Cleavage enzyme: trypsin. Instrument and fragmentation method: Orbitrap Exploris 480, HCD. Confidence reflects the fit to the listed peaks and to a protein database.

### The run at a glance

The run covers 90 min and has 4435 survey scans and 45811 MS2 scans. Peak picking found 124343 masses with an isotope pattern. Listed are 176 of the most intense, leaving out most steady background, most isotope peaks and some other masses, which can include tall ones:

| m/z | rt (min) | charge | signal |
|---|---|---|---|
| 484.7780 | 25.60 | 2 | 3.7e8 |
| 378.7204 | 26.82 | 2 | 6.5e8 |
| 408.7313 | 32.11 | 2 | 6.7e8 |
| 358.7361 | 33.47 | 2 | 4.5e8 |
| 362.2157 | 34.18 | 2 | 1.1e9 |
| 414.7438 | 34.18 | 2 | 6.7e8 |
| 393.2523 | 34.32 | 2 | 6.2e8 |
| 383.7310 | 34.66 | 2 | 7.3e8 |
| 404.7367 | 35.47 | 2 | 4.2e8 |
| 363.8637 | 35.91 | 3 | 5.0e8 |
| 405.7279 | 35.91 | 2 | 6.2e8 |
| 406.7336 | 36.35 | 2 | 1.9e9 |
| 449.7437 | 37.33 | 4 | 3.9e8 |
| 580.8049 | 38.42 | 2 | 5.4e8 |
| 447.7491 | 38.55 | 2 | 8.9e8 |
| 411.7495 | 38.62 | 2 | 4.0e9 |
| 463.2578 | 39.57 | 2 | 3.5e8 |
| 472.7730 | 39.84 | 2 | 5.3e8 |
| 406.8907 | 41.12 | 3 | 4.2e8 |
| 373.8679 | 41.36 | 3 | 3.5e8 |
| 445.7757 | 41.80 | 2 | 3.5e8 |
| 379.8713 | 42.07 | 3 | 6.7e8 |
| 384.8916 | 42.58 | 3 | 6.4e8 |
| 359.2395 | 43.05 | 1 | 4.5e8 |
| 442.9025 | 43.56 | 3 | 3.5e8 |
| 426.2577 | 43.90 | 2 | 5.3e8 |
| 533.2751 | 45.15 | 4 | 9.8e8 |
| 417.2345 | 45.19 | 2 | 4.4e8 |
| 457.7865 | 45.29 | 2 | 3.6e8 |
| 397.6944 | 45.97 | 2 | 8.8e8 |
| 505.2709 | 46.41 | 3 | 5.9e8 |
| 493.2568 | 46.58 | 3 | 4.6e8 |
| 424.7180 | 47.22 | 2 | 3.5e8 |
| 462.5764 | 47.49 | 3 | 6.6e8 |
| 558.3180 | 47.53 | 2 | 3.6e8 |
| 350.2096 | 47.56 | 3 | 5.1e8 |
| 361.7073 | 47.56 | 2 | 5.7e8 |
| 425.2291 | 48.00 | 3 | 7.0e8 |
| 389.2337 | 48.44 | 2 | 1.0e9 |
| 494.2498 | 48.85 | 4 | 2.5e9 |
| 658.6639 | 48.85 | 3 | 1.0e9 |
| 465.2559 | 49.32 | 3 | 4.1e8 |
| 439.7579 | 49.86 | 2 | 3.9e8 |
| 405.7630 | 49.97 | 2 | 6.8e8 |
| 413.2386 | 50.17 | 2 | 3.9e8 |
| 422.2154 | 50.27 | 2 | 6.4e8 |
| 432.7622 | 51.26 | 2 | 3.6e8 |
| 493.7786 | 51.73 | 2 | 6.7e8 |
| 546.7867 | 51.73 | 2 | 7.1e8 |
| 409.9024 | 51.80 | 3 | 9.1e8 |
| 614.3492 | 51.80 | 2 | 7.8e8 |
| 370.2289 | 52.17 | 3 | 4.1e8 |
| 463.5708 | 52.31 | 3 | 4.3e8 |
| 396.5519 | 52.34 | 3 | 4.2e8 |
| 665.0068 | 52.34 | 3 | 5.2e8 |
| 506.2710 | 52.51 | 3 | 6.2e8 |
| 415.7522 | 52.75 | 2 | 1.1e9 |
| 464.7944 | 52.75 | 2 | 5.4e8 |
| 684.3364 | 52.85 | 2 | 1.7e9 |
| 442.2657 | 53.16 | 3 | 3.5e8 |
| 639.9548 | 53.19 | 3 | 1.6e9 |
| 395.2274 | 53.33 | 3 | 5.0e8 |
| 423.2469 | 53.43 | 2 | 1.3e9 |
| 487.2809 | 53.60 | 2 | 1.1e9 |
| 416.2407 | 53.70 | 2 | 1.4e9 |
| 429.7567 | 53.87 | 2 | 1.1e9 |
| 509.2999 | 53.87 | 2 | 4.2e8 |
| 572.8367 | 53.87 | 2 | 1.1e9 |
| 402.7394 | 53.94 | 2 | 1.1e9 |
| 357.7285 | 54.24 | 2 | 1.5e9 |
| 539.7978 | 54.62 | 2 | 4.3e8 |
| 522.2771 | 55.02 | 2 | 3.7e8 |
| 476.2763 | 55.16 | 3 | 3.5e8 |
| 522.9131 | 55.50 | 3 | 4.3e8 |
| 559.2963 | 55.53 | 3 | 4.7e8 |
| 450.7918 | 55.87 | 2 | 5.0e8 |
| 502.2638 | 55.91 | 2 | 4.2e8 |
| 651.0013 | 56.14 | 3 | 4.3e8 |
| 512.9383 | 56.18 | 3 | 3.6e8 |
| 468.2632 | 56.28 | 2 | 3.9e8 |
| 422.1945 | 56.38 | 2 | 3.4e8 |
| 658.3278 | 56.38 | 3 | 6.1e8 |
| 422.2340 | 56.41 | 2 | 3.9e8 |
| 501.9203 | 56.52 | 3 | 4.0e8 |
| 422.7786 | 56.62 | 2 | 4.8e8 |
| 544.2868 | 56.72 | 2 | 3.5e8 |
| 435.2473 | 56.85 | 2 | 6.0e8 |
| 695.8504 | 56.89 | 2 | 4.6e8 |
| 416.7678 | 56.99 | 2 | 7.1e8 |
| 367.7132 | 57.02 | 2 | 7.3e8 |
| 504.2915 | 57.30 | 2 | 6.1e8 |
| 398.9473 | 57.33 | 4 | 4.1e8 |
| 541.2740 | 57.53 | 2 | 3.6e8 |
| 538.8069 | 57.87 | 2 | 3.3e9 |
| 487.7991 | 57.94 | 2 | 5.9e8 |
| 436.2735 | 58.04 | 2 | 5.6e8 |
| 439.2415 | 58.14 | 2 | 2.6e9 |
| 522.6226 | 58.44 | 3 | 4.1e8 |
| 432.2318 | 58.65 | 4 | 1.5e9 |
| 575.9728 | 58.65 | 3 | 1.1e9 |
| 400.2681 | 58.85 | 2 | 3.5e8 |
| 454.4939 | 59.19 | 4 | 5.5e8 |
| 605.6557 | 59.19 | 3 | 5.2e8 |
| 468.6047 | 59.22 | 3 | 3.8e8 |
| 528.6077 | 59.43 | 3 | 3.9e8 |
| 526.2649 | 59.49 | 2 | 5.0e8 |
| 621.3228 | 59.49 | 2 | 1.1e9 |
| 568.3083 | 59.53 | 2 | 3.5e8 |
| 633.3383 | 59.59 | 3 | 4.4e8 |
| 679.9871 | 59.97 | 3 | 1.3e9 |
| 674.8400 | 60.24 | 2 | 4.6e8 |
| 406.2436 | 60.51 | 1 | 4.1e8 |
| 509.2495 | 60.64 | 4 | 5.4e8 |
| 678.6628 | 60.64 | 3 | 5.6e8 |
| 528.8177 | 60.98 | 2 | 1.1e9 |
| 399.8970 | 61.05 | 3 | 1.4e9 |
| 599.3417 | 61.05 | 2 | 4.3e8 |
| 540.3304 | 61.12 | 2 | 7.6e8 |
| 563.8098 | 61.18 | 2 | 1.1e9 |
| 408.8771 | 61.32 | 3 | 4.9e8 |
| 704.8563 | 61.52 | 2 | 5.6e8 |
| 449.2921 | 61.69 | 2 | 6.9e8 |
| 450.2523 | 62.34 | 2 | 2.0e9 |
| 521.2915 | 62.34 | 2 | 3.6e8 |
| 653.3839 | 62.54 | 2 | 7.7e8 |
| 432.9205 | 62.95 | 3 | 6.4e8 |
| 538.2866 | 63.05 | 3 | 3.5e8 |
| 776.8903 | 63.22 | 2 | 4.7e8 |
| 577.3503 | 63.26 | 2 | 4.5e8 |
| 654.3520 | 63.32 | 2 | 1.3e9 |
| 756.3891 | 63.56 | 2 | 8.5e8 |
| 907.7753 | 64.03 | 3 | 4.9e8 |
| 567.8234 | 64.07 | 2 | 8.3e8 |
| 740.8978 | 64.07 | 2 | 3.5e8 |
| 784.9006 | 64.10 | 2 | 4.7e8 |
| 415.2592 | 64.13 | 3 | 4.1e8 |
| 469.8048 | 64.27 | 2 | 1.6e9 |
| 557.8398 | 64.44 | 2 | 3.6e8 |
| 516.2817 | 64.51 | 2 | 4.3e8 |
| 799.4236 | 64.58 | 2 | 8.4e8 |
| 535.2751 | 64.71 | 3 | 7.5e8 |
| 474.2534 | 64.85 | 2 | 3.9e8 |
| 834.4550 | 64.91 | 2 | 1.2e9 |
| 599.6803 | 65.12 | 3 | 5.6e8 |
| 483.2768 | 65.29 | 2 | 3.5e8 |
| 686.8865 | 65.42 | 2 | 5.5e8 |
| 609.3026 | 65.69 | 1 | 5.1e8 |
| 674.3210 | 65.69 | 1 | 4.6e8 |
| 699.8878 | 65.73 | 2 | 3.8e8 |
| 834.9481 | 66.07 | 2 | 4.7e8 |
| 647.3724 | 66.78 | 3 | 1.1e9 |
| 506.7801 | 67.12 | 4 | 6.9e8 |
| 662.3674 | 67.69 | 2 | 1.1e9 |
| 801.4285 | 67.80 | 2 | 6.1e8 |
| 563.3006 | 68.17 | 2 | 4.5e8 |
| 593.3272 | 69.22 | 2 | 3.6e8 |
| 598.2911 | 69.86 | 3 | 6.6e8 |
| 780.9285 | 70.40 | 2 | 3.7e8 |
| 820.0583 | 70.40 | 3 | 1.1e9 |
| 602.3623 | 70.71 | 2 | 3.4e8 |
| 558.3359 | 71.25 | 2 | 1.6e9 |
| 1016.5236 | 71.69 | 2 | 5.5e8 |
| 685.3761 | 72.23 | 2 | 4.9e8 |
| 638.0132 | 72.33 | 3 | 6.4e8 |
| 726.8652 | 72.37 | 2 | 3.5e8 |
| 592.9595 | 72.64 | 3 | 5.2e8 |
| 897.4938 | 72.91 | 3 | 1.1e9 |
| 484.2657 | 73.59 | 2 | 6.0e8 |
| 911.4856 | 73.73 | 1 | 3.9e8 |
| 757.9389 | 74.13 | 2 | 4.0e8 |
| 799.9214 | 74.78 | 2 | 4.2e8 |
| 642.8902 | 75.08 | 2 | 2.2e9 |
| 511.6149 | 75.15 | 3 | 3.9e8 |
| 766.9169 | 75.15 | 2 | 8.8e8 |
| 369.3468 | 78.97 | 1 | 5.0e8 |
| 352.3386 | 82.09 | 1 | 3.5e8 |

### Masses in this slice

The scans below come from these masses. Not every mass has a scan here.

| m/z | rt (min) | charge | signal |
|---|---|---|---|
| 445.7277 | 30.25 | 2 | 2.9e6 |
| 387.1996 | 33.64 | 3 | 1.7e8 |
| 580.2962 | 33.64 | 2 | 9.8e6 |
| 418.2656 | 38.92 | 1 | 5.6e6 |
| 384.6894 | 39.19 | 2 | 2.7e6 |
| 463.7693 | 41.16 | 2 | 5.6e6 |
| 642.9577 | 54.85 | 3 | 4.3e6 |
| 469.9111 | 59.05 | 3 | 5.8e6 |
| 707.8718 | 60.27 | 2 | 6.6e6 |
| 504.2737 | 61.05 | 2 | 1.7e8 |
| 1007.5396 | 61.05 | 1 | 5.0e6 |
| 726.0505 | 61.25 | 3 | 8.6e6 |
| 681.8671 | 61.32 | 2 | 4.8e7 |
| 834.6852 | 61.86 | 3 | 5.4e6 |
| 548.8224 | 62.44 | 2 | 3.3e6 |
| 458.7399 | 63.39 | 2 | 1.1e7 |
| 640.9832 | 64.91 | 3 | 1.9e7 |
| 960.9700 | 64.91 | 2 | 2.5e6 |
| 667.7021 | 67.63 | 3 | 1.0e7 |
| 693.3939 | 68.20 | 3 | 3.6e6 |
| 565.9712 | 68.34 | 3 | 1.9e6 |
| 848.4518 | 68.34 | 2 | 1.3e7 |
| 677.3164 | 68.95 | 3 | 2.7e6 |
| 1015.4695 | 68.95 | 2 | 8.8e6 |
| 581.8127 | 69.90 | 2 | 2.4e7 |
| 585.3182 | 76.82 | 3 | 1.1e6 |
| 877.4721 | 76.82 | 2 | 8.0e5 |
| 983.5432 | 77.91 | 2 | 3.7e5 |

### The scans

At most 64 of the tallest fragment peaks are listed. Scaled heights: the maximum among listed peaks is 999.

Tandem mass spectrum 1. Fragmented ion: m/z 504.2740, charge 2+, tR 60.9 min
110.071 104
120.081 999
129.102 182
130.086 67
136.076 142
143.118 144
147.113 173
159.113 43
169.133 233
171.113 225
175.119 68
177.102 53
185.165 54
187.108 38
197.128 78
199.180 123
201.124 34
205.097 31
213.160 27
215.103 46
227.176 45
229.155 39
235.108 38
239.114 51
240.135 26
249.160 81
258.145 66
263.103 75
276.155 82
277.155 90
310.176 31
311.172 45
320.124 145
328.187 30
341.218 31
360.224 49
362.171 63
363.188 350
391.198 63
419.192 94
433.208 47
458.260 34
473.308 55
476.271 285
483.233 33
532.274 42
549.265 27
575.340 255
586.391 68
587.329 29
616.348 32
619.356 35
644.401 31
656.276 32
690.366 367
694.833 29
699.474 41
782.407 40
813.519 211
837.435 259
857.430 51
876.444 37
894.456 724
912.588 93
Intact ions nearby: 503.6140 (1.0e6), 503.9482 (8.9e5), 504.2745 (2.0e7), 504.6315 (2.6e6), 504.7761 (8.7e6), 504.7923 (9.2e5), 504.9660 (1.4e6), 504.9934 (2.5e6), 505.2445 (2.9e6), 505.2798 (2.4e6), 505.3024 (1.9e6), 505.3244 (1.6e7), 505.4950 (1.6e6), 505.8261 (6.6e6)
Ranking:
1) LGFDVLSEK, 99%
Annotated peaks:
immonium F 120.08
y1-H2O 129.10
y1-NH3 130.09
a2 143.12
y1 147.11
b2 171.11
internal GF-CO 177.10
internal VL-CO 185.17
internal DV-CO 187.11
internal LS 201.12
internal GF 205.10
internal VL 213.16
internal DV 215.10
internal FD-CO 235.11
y2-H2O 258.15
internal FD 263.10
y2 276.16
internal GFD 320.12
internal DVL 328.19
internal FDV 362.17
y3 363.19
internal GFDV 419.19
b4 433.21
y4-H2O 458.26
y4 476.27
b5 532.27
y5 575.34
y6 690.37
y7 837.44
y8-H2O 876.44
y8 894.46

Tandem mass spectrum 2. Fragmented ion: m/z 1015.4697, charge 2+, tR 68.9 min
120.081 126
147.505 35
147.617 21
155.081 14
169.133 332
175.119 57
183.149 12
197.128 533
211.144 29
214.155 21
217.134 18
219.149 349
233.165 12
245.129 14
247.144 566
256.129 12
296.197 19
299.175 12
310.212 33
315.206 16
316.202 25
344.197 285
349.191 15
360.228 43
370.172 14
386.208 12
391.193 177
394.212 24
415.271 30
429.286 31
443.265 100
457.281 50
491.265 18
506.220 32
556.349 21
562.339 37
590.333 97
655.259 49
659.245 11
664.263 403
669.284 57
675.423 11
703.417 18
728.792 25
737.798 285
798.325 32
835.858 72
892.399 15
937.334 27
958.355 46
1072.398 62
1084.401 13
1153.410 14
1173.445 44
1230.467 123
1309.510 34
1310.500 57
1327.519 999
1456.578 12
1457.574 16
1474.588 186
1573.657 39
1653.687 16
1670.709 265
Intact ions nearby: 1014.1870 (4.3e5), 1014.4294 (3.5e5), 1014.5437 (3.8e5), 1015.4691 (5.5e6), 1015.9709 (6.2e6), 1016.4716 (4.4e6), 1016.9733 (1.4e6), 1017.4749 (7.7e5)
Ranking:
1) VFIPVFPGTNC(+57.02)EYDSER, 99%
Annotated peaks:
immonium F 120.08
internal PG 155.08
internal PV-CO 169.13
y1 175.12
internal IP-CO 183.15
internal PV 197.13
internal IP 211.14
internal FP-CO 217.13
a2 219.15
internal FP 245.13
b2 247.14
internal PGT 256.13
internal IPV 310.21
internal PVF 344.20
b3 360.23
internal PGTN 370.17
y3 391.19
a4 429.29
b4 457.28
y4 506.22
b5 556.35
y11-H2O²⁺ 655.26
internal PGTNC(+57.02)E 659.25
y11²⁺ 664.26
y5 669.28
a6 675.42
b6 703.42
y12-H2O²⁺ 728.79
y12²⁺ 737.80
y6 798.33
y14²⁺ 835.86
y15²⁺ 892.40
y7 958.36
y8 1072.40
y9 1173.45
y10 1230.47
y11-H2O 1309.51
y11-NH3 1310.50
y11 1327.52
y12-H2O 1456.58
y12-NH3 1457.57
y12 1474.59
y13 1573.66
y14-NH3 1653.69
y14 1670.71

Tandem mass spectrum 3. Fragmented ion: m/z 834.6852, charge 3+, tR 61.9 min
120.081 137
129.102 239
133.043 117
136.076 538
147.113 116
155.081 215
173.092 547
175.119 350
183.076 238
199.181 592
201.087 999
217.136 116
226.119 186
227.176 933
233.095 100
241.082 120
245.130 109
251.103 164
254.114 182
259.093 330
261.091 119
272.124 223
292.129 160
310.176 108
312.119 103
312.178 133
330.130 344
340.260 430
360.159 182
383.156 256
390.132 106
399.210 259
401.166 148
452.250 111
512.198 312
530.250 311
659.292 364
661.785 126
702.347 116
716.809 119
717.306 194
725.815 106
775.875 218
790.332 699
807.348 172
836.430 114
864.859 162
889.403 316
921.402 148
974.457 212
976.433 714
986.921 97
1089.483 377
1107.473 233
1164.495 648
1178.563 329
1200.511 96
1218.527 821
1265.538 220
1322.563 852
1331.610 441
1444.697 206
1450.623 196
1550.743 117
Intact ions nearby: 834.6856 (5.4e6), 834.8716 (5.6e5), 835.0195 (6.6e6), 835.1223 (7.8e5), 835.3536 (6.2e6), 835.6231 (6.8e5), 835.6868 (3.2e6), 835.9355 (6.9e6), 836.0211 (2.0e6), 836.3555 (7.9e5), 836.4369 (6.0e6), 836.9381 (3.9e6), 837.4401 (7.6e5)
Ranking:
1) EAAEEMLDYQGTGMSVMEMSHR, 99%
Annotated peaks:
immonium Y 136.08
a2 173.09
y1 175.12
b2-H2O 183.08
b2 201.09
internal ML-CO 217.14
internal EM-CO 233.10
internal EE-H2O 241.08
internal ML 245.13
b3-H2O 254.11
internal EE 259.09
internal EM 261.09
b3 272.12
internal YQ 292.13
internal AEE-H2O 312.12
y2 312.18
internal AEE 330.13
internal MLD 360.16
b4-H2O 383.16
internal EEM 390.13
y3 399.21
b4 401.17
b5-H2O 512.20
y4 530.25
y5 659.29
y12²⁺ 661.79
y13-H2O²⁺ 716.81
y13-NH3²⁺ 717.31
y13²⁺ 725.82
y6 790.33
y14²⁺ 807.35
y15²⁺ 864.86
y7 889.40
y16²⁺ 921.40
y8 976.43
y17²⁺ 986.92
y9 1107.47
y10 1164.50
y11 1265.54
y12 1322.56
y13 1450.62

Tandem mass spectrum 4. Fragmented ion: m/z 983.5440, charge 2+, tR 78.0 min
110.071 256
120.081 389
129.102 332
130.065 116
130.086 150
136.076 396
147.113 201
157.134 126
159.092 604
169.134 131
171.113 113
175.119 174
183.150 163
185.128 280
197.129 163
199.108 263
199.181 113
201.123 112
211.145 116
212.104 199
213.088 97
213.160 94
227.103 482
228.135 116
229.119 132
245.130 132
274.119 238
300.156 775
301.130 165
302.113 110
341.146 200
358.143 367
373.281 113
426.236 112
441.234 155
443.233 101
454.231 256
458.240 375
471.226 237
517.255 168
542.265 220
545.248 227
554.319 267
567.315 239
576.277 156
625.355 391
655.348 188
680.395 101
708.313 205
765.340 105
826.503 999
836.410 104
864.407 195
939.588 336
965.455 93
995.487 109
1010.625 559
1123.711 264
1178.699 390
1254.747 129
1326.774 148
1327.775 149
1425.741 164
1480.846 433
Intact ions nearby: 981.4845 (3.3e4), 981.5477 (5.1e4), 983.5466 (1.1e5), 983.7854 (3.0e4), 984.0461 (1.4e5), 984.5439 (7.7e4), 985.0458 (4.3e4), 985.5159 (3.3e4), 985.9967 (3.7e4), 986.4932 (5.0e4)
Ranking:
1) IADWPEMIALPENILLK, 99%
Annotated peaks:
y1-H2O 129.10
y1-NH3 130.09
y1 147.11
a2 157.13
immonium W 159.09
b2 185.13
b3 300.16
internal PEN 341.15
internal PEM 358.14
y3 373.28
internal LPEN 454.23
internal PEMI 471.23
internal PEMIA 542.27
internal PENIL 567.32
internal PEMIAL 655.35
internal PENILL 680.40
y7 826.50
y8 939.59
y9 1010.63
y10 1123.71
y11 1254.75
y13 1480.85

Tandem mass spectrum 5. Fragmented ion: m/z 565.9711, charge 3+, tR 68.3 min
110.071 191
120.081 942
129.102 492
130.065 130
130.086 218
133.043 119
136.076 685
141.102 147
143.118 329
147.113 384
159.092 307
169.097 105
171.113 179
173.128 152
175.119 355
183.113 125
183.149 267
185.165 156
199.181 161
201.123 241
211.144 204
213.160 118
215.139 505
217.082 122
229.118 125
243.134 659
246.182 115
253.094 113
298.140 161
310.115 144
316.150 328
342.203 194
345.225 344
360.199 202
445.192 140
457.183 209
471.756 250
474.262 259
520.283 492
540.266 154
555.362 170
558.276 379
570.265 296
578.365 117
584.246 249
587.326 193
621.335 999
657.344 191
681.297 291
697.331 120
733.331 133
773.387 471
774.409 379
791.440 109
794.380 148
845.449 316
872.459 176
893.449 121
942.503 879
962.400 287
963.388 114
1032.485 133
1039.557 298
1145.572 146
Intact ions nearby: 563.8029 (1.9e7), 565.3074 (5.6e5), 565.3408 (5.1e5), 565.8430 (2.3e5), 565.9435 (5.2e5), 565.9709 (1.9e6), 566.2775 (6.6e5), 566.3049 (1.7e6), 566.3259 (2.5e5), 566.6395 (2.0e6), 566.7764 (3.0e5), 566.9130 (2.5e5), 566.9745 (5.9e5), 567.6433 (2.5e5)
Ranking:
1) LEVTDVPPAWNDIVK, 99%
Annotated peaks:
y1-H2O 129.10
y1-NH3 130.09
y1 147.11
immonium W 159.09
a2 215.14
b2 243.13
y2 246.18
internal VTD-H2O 298.14
internal VTD 316.15
b3 342.20
internal EVTD 445.19
y8²⁺ 471.76
y9²⁺ 520.28
b5-H2O 540.27
b5 558.28
internal PAWND 584.25
b6 657.34
internal PPAWND 681.30
internal PAWNDI 697.33
y6 774.41
y7 845.45
y8 942.50
y9 1039.56

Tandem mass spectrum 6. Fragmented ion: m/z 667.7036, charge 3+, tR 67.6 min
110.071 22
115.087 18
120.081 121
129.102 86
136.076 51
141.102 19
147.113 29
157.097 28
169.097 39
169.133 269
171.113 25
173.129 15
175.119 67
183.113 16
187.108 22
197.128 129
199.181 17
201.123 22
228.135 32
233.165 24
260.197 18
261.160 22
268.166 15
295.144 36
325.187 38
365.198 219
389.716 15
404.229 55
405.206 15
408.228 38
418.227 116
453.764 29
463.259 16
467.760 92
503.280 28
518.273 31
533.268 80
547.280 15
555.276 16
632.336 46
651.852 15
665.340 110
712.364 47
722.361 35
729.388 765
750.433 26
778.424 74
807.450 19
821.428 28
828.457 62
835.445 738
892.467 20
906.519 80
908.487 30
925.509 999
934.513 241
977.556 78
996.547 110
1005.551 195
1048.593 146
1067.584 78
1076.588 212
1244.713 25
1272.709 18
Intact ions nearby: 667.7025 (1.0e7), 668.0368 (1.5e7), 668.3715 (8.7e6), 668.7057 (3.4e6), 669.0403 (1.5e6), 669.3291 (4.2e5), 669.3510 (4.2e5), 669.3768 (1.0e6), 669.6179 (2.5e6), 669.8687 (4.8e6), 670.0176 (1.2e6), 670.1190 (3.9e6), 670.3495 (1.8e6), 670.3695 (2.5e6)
Ranking:
1) DRFVFIGVAAPVPVQTER, 99%
Annotated peaks:
immonium F 120.08
internal GV-CO 129.10
internal AP-CO 141.10
internal GV 157.10
internal AP 169.10
internal PV-CO 169.13
internal IG 171.11
y1 175.12
internal PV 197.13
internal VQ 228.14
internal FI-CO 233.17
internal FI 261.16
internal APV 268.17
internal PVQ 325.19
y6²⁺ 365.20
b6²⁺ 389.72
y3 405.21
b7²⁺ 418.23
y8²⁺ 463.26
b8²⁺ 467.76
b9²⁺ 503.28
b4 518.27
y4 533.27
internal PVQTE 555.28
y5 632.34
b5 665.34
y6-NH3 712.36
y6 729.39
a6 750.43
b6 778.42
a7 807.45
y7 828.46
b7 835.45
a8 906.52
y8-NH3 908.49
y8 925.51
b8 934.51
a9 977.56
y9 996.55
b9 1005.55
a10 1048.59
y10 1067.58
b10 1076.59
a12 1244.71
b12 1272.71

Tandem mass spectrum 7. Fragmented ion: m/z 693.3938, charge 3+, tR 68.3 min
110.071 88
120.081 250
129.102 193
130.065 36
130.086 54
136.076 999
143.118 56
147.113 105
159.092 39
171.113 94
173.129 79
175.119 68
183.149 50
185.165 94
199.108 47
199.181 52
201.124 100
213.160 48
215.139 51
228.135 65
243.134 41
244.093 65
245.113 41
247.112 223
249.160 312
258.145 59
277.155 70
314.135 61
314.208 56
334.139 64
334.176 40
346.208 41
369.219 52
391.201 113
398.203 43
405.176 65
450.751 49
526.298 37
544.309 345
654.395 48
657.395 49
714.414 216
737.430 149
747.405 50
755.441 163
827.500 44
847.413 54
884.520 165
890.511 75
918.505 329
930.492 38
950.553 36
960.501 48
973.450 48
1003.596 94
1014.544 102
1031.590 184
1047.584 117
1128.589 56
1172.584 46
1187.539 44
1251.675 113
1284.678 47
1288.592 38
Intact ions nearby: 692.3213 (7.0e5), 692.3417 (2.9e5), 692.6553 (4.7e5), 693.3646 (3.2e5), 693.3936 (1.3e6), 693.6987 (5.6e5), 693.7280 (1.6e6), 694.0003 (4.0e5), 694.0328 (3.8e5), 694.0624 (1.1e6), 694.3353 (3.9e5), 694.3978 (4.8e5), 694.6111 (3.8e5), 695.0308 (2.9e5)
Ranking:
1) RVEVGLTYIYGIGLPTAQK, 99%
Annotated peaks:
b2-NH3²⁺ 120.08
y1-H2O 129.10
y1-NH3 130.09
immonium Y 136.08
internal GL-CO 143.12
y1 147.11
internal GL 171.11
internal PT 199.11
internal LT 215.14
internal GIG 228.14
internal YI-CO 249.16
y2-NH3 258.15
internal YI 277.16
internal IYG 334.18
y3 346.21
b7-H2O²⁺ 369.22
internal YGIG 391.20
internal PTAQ 398.20
b8-H2O²⁺ 450.75
y5-H2O 526.30
y5 544.31
b6 654.40
y6 657.40
y7 714.41
b7-H2O 737.43
b7 755.44
y8 827.50
y9 884.52
a8 890.51
b8 918.51
a9 1003.60
b9 1031.59
y10 1047.58
b11 1251.68

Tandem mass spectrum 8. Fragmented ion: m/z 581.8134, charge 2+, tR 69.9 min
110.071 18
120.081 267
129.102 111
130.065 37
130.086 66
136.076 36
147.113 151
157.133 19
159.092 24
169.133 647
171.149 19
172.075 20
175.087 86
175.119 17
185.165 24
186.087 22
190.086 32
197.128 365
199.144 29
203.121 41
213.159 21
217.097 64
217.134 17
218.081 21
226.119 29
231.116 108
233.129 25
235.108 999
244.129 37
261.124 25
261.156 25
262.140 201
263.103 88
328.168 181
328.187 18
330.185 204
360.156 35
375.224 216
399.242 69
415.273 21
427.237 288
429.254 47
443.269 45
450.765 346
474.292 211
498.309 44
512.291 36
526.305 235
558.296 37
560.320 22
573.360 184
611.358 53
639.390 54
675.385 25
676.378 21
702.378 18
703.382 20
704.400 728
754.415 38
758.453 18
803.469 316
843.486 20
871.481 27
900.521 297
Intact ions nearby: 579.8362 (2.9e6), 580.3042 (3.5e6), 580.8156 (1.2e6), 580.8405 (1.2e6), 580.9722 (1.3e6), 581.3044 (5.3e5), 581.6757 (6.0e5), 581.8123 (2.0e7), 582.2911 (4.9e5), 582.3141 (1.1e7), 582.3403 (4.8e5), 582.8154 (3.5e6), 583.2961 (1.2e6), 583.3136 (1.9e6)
Ranking:
1) DFPVMVVIDK, 99%
Annotated peaks:
immonium F 120.08
y1-H2O 129.10
y1-NH3 130.09
y1 147.11
internal PV-CO 169.13
internal VV-CO 171.15
internal VI-CO 185.17
internal PV 197.13
internal VV 199.14
internal VM-CO 203.12
internal VI 213.16
internal VM 231.12
a2 235.11
y2-H2O 244.13
y2 262.14
b2 263.10
internal PVM 328.17
internal VID 328.19
internal VMV 330.19
b3 360.16
y3 375.22
internal PVMV 427.24
internal VMVV 429.25
internal MVVI 443.27
y8²⁺ 450.77
y4 474.29
internal PVMVV 526.31
y5 573.36
internal PVMVVI 639.39
y6 704.40
y7 803.47
y8 900.52

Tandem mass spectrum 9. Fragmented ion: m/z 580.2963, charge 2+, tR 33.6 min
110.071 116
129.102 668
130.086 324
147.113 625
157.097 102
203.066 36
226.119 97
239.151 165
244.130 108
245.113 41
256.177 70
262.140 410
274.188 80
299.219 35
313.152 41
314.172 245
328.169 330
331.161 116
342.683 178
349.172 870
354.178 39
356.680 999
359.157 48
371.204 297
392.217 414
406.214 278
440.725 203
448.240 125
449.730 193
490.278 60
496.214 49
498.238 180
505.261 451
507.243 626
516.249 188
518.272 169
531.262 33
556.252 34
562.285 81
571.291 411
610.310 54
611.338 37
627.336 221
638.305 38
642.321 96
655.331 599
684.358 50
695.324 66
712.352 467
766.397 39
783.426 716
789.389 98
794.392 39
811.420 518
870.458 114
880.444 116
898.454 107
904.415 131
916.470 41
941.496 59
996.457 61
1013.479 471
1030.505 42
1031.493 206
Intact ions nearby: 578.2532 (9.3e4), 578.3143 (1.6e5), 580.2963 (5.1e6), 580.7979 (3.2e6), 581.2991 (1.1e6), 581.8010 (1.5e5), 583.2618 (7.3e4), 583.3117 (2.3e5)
Ranking:
1) VRDFHGVSDK, 99%
Annotated peaks:
immonium H 110.07
y1-H2O 129.10
y1-NH3 130.09
y1 147.11
internal GV 157.10
internal SD 203.07
b2-NH3 239.15
y2-H2O 244.13
y2-NH3 245.11
b2 256.18
y2 262.14
y6-NH3²⁺ 313.15
b5²⁺ 328.17
y3-H2O 331.16
y3 349.17
b3-NH3 354.18
b6²⁺ 356.68
internal GVSD 359.16
b3 371.20
b7²⁺ 406.21
b8-H2O²⁺ 440.73
y4 448.24
b8²⁺ 449.73
a4 490.28
b9-H2O²⁺ 498.24
y5 505.26
b9²⁺ 507.24
b4 518.27
prec-H2O²⁺ 571.29
a5 627.34
b5-NH3 638.31
y6 642.32
b5 655.33
a6 684.36
b6-NH3 695.32
b6 712.35
a7 783.43
y7 789.39
b7-NH3 794.39
b7 811.42
a8 870.46
b8-H2O 880.44
b8 898.45
y8 904.42
b9-NH3 996.46
b9 1013.48

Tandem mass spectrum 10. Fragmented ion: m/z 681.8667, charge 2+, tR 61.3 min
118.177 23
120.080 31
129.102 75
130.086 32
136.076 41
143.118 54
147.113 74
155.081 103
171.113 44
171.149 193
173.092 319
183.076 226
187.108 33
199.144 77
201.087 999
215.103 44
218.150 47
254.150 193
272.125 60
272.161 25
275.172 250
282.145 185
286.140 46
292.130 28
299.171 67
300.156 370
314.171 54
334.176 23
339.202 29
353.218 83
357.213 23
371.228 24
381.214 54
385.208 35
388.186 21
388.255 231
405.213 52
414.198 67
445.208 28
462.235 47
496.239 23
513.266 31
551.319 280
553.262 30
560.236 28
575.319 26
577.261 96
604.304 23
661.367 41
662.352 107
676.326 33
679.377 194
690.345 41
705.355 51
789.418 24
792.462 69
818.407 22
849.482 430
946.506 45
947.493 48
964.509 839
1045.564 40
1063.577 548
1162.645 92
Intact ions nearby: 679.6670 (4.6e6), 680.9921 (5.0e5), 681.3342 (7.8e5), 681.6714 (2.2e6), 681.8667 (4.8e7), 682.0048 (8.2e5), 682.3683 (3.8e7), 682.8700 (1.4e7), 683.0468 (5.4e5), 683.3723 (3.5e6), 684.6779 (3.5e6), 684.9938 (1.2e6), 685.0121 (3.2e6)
Ranking:
1) EAVVDGLQYLGAK, 99%
Annotated peaks:
y1-H2O 129.10
y1-NH3 130.09
immonium Y 136.08
internal AV-CO 143.12
y1 147.11
internal AV 171.11
internal VV-CO 171.15
a2 173.09
b2-H2O 183.08
internal VD-CO 187.11
internal VV 199.14
b2 201.09
internal VD 215.10
y2 218.15
internal VDG 272.13
a3 272.16
y3 275.17
b3-H2O 282.15
internal DGL 286.14
internal QY 292.13
internal GLQ 299.17
b3 300.16
internal VVD 314.17
internal YLG 334.18
y4-NH3 371.23
b4-H2O 381.21
internal AVVD 385.21
y4 388.26
internal LQY 405.21
internal DGLQ 414.20
internal GLQY 462.24
b5-H2O 496.24
y5 551.32
b6-H2O 553.26
y6-NH3 662.35
y6 679.38
y7 792.46
y8 849.48
y9-H2O 946.51
y9 964.51
y10-H2O 1045.56
y10 1063.58
y11 1162.65

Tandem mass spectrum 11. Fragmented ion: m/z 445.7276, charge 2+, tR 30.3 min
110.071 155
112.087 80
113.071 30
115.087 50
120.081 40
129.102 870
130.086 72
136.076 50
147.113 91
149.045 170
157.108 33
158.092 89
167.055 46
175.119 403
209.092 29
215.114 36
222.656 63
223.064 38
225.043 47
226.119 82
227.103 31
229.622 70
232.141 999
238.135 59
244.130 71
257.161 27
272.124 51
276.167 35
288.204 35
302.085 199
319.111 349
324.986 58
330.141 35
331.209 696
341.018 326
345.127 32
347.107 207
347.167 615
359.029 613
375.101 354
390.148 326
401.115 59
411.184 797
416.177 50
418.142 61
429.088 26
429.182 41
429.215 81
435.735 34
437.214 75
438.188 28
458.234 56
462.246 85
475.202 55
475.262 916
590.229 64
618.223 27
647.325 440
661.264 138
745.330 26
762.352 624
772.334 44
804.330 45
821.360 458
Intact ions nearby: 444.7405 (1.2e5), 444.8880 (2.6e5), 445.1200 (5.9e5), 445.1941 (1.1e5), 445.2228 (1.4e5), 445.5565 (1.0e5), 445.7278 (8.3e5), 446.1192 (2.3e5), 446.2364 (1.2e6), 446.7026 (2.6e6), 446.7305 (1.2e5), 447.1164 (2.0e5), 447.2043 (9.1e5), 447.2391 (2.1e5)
Ranking:
1) KDGQWTR, 99%
Annotated peaks:
immonium R-NH3 112.09
y1-H2O 157.11
y1-NH3 158.09
y1 175.12
b2-H2O 226.12
b2-NH3 227.10
b2 244.13
y2 276.17
prec-NH3²⁺ 437.21
y3 462.25
y5 647.33
y6-NH3 745.33
y6 762.35

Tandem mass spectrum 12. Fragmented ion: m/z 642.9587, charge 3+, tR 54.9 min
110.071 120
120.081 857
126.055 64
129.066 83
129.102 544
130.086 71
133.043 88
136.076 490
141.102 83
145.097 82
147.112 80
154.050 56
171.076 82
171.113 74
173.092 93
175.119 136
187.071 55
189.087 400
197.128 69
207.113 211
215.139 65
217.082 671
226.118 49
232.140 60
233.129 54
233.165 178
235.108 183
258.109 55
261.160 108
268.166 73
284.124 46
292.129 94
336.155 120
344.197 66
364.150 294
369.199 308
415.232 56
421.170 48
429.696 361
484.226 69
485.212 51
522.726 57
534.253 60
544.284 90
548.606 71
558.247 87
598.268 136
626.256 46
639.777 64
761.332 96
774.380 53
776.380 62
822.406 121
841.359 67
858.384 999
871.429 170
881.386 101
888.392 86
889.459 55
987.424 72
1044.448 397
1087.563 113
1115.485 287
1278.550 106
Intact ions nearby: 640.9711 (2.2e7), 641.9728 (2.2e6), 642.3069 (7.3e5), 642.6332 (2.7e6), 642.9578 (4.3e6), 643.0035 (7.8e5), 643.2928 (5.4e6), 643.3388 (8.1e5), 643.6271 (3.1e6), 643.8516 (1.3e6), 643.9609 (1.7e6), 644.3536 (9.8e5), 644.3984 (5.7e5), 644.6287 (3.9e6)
Ranking:
1) SEFLTAYAGEPYNDHGR, 99%
Annotated peaks:
immonium H 110.07
immonium F 120.08
internal AG 129.07
immonium Y 136.08
internal TA-CO 145.10
internal TA 173.09
y1 175.12
internal GE 187.07
a2 189.09
internal LT-H2O 197.13
internal AY-CO 207.11
internal LT 215.14
b2 217.08
y2 232.14
internal FL-CO 233.17
internal AY 235.11
internal AGE 258.11
internal FL 261.16
internal GEP 284.12
internal YAG 292.13
a3 336.16
b3 364.15
y3 369.20
internal YAGE 421.17
y7²⁺ 429.70
y4 484.23
y8-H2O²⁺ 485.21
y9²⁺ 522.73
y10²⁺ 558.25
y5 598.27
y11²⁺ 639.78
y6 761.33
y7-NH3 841.36
y7 858.38
y8 987.42
y9 1044.45
y10 1115.49
y11 1278.55

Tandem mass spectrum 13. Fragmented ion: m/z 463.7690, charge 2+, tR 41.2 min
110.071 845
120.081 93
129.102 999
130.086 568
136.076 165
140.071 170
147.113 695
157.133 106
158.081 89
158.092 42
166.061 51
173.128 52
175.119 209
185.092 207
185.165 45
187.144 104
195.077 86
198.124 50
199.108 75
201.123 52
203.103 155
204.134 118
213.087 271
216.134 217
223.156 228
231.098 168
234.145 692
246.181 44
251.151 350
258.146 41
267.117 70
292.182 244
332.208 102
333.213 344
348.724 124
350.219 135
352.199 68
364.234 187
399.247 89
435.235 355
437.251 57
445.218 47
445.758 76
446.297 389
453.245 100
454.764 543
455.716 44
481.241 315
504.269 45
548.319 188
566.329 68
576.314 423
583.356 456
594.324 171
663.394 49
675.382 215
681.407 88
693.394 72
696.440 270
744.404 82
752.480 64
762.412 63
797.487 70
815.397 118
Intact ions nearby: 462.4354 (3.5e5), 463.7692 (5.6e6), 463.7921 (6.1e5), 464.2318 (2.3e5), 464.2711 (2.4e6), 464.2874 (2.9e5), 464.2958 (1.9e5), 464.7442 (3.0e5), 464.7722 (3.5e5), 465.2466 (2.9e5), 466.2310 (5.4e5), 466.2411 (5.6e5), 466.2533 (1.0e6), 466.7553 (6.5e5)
Ranking:
1) ETLHIVSK, 99%
Annotated peaks:
immonium H 110.07
y1-H2O 129.10
y1-NH3 130.09
y1 147.11
a2 203.10
b2-H2O 213.09
y2-H2O 216.13
internal LH-CO 223.16
b2 231.10
y2 234.15
internal LH 251.15
y5²⁺ 292.18
y3 333.21
y6²⁺ 348.72
internal HIV 350.22
internal TLH 352.20
internal LHI 364.23
y7²⁺ 399.25
internal HIVS 437.25
y4 446.30
a4 453.25
prec-H2O²⁺ 454.76
b4 481.24
y5-NH3 566.33
b5-H2O 576.31
y5 583.36
b5 594.32
b6-H2O 675.38
b6 693.39
y6 696.44
b7-H2O 762.41
y7 797.49

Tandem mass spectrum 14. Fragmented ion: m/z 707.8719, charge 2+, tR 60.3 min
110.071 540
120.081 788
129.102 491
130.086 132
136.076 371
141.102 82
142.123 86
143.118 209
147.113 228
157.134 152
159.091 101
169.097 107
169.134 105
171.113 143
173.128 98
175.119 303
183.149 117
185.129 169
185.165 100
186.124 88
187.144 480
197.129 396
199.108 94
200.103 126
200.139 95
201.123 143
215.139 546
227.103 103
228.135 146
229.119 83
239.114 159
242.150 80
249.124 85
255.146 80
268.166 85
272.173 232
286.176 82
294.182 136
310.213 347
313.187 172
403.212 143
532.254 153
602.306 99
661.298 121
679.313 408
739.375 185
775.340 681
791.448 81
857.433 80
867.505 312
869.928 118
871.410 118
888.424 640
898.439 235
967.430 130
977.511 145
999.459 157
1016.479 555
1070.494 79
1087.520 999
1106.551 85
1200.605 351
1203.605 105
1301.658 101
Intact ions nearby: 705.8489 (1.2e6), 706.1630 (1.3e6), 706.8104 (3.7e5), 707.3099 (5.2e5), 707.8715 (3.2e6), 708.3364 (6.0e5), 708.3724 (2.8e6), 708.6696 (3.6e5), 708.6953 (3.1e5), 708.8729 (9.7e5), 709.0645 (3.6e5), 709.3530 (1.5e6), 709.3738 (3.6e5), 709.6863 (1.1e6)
Ranking:
1) ITIAQINEEMPR, 99%
Annotated peaks:
internal IA-CO 157.13
y1 175.12
internal IA 185.13
a2 187.14
b2-H2O 197.13
internal AQ 200.10
internal IN-CO 200.14
b2 215.14
internal IN 228.14
internal QI 242.15
y2-NH3 255.15
internal TIA-H2O 268.17
y2 272.17
internal TIA 286.18
b3-H2O 310.21
internal IAQ 313.19
y3 403.21
y4 532.25
y5 661.30
y6 775.34
y7 888.42
y8-NH3 999.46
y8 1016.48
y9-NH3 1070.49
y9 1087.52
y10 1200.61
y11 1301.66

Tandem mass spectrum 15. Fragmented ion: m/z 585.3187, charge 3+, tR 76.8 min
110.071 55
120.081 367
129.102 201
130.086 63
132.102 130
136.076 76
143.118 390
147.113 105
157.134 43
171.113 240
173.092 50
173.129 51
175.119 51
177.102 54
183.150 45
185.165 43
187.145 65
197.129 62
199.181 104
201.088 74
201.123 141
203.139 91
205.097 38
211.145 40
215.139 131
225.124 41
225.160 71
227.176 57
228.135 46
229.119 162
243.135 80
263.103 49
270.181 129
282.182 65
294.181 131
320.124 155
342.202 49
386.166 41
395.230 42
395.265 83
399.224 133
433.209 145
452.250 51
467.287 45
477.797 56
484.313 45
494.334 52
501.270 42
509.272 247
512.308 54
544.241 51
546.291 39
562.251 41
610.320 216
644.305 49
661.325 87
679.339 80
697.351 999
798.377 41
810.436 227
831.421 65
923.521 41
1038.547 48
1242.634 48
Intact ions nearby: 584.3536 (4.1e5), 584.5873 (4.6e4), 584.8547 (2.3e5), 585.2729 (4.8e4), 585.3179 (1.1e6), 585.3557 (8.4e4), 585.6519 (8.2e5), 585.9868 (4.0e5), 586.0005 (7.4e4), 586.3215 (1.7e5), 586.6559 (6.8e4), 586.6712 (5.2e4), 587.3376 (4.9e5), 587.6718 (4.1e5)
Ranking:
1) GLVELGFDLISTGGTFK, 99%
Annotated peaks:
immonium F 120.08
y1-H2O 129.10
y1-NH3 130.09
a2 143.12
y1 147.11
b2 171.11
internal IS-CO 173.13
internal GF-CO 177.10
internal LI-CO 199.18
internal IS 201.12
internal GF 205.10
internal EL-CO 215.14
internal EL-H2O 225.12
internal LI 227.18
internal VE 229.12
internal EL 243.14
internal FD 263.10
b3 270.18
y2 294.18
internal GFD 320.12
internal LVE 342.20
y3 395.23
b4 399.22
internal LGFD 433.21
y4 452.25
a5 484.31
y5 509.27
b5 512.31
y6 610.32
y7-H2O 679.34
y7 697.35
y8 810.44
b8 831.42
y9 923.52
y10 1038.55
y12 1242.63

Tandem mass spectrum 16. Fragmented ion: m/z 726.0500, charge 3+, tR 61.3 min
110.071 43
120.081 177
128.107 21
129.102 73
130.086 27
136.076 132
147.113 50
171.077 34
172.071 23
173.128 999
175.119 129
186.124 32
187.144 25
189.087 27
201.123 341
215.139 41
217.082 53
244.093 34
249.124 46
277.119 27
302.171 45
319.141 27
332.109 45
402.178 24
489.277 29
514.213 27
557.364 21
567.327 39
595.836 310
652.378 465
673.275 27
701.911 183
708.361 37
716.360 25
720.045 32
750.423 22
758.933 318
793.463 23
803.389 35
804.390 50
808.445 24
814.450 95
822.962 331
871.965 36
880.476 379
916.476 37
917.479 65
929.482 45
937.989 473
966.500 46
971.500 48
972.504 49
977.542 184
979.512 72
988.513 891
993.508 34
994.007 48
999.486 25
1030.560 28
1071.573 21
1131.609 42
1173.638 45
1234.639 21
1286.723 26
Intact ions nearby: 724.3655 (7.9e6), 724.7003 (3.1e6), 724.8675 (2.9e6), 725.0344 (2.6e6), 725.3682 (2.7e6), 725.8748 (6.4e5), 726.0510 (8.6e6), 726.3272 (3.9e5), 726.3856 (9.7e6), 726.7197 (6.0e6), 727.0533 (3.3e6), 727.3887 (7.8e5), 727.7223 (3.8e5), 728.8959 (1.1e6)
Ranking:
1) SLTDDQNVLGRPSGFTITVR, 99%
Annotated peaks:
immonium F 120.08
a2 173.13
y1 175.12
internal LT-CO 187.14
internal TD-CO 189.09
b2 201.12
internal LT 215.14
internal TD 217.08
internal DQ 244.09
internal FT 249.12
b3 302.17
internal TDD 332.11
y9²⁺ 489.28
b5-H2O 514.21
y10²⁺ 567.33
y11²⁺ 595.84
y12²⁺ 652.38
y13²⁺ 701.91
prec-H2O³⁺ 720.05
y14-NH3²⁺ 750.42
y14²⁺ 758.93
y7 793.46
y15-NH3²⁺ 814.45
y15²⁺ 822.96
y16-NH3²⁺ 871.97
y17-NH3²⁺ 929.48
y17²⁺ 937.99
y9 977.54
y18-H2O²⁺ 979.51
y18²⁺ 988.51
y11-NH3 1173.64
y12-NH3 1286.72

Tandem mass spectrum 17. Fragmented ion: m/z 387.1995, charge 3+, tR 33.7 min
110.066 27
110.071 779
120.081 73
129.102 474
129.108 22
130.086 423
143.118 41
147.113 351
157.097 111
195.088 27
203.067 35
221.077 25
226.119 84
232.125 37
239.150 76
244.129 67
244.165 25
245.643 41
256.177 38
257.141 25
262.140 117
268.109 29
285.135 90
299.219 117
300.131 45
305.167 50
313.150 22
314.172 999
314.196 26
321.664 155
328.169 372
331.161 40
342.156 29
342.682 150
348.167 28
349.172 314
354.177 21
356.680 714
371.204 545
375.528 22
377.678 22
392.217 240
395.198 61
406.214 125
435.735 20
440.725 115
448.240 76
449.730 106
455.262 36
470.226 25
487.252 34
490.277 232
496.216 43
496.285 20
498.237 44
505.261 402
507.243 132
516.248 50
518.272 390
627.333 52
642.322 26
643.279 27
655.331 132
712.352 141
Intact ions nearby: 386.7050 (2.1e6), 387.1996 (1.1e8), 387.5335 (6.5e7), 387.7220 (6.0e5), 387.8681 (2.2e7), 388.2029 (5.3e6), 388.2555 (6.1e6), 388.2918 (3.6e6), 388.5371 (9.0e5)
Same neutral mass as scan 9, in a different charge state and at about the same time. Shared peaks include scan 9's b8²⁺, b9²⁺, y1, y2, y3, y4, y5 and y6.
Ranking:
1) VRDFHGVSDK, 99%
Annotated peaks:
immonium H 110.07
b2-NH3²⁺ 120.08
y1-H2O 129.10
y1-NH3 130.09
y1 147.11
internal GV 157.10
internal HG 195.09
internal SD 203.07
b2-NH3 239.15
y2-H2O 244.13
b2 256.18
internal FH-CO 257.14
y2 262.14
internal FH 285.14
y6-NH3²⁺ 313.15
y6²⁺ 321.66
b5²⁺ 328.17
y3-H2O 331.16
internal FHG 342.16
b6-NH3²⁺ 348.17
y3 349.17
b3-NH3 354.18
b6²⁺ 356.68
b3 371.20
y7²⁺ 395.20
b7²⁺ 406.21
b8-H2O²⁺ 440.73
y4 448.24
b8²⁺ 449.73
y5-H2O 487.25
a4 490.28
b9-H2O²⁺ 498.24
y5 505.26
b9²⁺ 507.24
b4 518.27
a5 627.33
y6 642.32
b5 655.33
b6 712.35

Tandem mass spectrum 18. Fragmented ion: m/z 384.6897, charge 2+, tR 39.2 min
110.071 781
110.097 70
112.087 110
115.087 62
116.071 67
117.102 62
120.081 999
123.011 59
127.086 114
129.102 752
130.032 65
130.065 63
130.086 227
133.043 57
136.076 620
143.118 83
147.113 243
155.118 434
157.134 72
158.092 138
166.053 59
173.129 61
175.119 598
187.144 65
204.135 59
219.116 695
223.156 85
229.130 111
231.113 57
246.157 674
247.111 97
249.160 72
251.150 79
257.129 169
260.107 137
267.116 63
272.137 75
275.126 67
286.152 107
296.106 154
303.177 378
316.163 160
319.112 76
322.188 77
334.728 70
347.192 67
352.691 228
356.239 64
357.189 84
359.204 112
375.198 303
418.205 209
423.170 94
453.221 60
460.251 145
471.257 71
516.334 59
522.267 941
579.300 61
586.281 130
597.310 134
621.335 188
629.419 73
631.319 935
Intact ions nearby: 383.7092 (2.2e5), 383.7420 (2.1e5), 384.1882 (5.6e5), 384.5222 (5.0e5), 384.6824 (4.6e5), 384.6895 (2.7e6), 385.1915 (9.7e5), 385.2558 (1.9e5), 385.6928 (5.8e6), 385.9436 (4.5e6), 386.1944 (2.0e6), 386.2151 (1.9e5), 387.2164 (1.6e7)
Ranking: none found

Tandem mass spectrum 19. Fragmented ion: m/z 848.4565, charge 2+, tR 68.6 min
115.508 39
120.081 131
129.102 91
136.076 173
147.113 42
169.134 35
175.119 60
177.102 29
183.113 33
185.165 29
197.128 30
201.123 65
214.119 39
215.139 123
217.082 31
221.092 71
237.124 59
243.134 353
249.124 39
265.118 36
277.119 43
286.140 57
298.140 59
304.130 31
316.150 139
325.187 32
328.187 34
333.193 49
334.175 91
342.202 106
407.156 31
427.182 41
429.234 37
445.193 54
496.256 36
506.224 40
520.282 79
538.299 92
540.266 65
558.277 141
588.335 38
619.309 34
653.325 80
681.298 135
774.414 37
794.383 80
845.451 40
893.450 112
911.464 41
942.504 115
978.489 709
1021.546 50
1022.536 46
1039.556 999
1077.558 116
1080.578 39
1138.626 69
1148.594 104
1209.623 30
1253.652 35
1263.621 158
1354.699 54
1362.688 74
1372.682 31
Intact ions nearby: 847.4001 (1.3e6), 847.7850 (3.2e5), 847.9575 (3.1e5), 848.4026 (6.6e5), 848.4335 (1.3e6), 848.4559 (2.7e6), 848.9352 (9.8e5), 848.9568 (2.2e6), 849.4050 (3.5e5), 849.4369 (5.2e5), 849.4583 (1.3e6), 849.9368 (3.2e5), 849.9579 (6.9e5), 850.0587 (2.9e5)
The same neutral mass as scan 5, in a different charge state and at about the same time. The peaks in common include that scan's b3, b5, y1, y6, y7, y8, y9 and y9²⁺.
Ranking:
1) LEVTDVPPAWNDIVK, 90%
Annotated peaks:
y1-H2O 129.10
y1 147.11
a2 215.14
b2 243.13
internal VTD-H2O 298.14
internal VTD 316.15
internal DIV 328.19
b3 342.20
internal EVTD 445.19
y9²⁺ 520.28
b5-H2O 540.27
b5 558.28
y5 588.34
internal PPAWND 681.30
y6 774.41
y7 845.45
y8 942.50
y9-H2O 1021.55
y9-NH3 1022.54
y9 1039.56
y10 1138.63
y11 1253.65
y12 1354.70

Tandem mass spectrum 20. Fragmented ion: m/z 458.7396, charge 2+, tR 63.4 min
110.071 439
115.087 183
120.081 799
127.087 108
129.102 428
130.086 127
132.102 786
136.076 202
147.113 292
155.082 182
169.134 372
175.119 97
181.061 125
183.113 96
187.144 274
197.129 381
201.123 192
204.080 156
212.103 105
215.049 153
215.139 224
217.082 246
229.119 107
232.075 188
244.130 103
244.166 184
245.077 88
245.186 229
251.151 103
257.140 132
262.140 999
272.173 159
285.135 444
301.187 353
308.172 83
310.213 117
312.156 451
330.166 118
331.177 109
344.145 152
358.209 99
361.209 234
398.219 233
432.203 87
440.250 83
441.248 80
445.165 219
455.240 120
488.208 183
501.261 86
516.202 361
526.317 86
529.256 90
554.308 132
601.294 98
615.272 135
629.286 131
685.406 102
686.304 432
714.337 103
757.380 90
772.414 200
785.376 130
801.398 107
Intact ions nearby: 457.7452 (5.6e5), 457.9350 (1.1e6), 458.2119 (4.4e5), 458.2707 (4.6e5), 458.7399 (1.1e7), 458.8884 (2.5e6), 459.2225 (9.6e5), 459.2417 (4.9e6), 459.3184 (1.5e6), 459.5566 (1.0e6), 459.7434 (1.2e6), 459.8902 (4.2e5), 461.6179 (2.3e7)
Ranking:
1) AC(+57.02)FHIGVL, 95%
Annotated peaks:
immonium H 110.07
immonium F 120.08
y1 132.10
a2 204.08
b2 232.08
internal HIG 308.17
internal FHI 398.22
internal C(+57.02)FH 445.17
internal FHIG 455.24
a4 488.21
b4 516.20
a5 601.29
b5 629.29
y6 685.41
b6 686.30
a7 757.38
b7 785.38

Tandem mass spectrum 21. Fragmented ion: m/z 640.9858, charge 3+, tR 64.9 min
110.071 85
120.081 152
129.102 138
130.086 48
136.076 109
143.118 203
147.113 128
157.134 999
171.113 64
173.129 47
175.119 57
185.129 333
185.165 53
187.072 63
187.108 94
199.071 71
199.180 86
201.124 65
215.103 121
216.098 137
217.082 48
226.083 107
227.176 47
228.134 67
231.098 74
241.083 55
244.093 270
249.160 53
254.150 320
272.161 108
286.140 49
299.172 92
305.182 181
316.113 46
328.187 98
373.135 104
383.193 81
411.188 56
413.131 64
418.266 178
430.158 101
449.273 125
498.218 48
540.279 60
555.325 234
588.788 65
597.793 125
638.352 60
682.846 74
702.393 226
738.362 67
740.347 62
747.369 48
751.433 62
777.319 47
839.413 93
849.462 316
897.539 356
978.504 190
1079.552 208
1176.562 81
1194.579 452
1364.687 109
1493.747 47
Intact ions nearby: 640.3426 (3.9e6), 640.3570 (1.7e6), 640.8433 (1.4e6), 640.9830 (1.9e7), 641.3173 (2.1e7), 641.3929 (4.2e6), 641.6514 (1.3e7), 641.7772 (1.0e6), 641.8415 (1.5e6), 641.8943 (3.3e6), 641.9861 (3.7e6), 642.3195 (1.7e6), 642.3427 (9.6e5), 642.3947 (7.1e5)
Ranking:
1) ALNEEGIDTEFFHLGTK, 99%
Annotated peaks:
immonium H 110.07
immonium F 120.08
y1-H2O 129.10
y1-NH3 130.09
internal GI-CO 143.12
y1 147.11
a2 157.13
internal GI 171.11
b2 185.13
internal EG 187.07
internal DT-H2O 199.07
y4-NH3²⁺ 201.12
internal NE-CO 216.10
internal DT 217.08
internal NE-H2O 226.08
internal LN 228.13
internal TE 231.10
internal NE 244.09
internal LGT-H2O 254.15
internal LGT 272.16
internal GID 286.14
b3 299.17
y3 305.18
internal EEG 316.11
internal NEE 373.14
b4-NH3 411.19
y4 418.27
internal NEEG 430.16
y9²⁺ 540.28
y5 555.33
y10-H2O²⁺ 588.79
y10²⁺ 597.79
y12²⁺ 682.85
y6 702.39
y13-H2O²⁺ 738.36
y13²⁺ 747.37
y7 849.46
y8 978.50
y9 1079.55
y10-H2O 1176.56
y10 1194.58
y12 1364.69

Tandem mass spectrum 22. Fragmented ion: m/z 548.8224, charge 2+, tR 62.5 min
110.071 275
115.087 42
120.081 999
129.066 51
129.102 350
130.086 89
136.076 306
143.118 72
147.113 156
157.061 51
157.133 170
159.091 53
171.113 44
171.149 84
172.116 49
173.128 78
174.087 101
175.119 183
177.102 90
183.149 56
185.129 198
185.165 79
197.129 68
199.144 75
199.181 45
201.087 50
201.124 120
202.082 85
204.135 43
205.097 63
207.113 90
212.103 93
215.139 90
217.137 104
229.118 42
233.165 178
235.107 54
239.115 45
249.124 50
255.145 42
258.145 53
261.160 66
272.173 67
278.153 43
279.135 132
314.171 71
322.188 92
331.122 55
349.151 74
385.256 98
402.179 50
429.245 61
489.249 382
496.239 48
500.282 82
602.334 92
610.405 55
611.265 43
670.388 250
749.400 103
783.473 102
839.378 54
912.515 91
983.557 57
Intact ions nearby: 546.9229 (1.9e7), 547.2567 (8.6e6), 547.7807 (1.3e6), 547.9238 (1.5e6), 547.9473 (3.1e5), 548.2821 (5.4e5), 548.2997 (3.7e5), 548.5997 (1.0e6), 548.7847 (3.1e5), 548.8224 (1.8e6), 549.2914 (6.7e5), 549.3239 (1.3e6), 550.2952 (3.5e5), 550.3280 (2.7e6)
Ranking:
1) LAELGIDIPR, 99%
Annotated peaks:
a2 157.13
y1 175.12
b2 185.13
y2-NH3 255.15
y2 272.17
b3 314.17
y3 385.26
y4 500.28
y6 670.39
y7 783.47
y8 912.52
y9 983.56

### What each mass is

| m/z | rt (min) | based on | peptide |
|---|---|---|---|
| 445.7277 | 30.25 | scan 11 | KDGQWTR |
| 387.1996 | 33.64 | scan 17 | VRDFHGVSDK |
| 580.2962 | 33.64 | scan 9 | VRDFHGVSDK |
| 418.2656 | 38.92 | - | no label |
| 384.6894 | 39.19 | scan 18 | no label |
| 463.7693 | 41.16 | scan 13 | ETLHIVSK |
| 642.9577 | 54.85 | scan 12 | SEFLTAYAGEPYNDHGR |
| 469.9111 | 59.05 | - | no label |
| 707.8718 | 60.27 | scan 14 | ITIAQINEEMPR |
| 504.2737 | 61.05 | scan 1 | LGFDVLSEK |
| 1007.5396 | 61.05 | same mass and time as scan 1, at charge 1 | LGFDVLSEK |
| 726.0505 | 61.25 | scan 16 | SLTDDQNVLGRPSGFTITVR |
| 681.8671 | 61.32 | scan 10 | EAVVDGLQYLGAK |
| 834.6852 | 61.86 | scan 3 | EAAEEMLDYQGTGMSVMEMSHR |
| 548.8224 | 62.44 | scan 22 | LAELGIDIPR |
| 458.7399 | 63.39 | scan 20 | AC(+57.02)FHIGVL |
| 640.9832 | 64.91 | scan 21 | ALNEEGIDTEFFHLGTK |
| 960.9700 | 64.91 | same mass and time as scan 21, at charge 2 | ALNEEGIDTEFFHLGTK |
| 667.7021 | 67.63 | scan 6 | DRFVFIGVAAPVPVQTER |
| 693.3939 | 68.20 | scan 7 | RVEVGLTYIYGIGLPTAQK |
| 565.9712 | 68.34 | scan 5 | LEVTDVPPAWNDIVK |
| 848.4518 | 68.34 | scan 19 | LEVTDVPPAWNDIVK |
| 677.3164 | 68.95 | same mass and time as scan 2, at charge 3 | VFIPVFPGTNC(+57.02)EYDSER |
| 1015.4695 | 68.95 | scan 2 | VFIPVFPGTNC(+57.02)EYDSER |
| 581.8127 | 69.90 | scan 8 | DFPVMVVIDK |
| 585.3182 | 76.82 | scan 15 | GLVELGFDLISTGGTFK |
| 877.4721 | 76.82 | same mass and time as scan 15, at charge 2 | GLVELGFDLISTGGTFK |
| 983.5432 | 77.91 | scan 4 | IADWPEMIALPENILLK |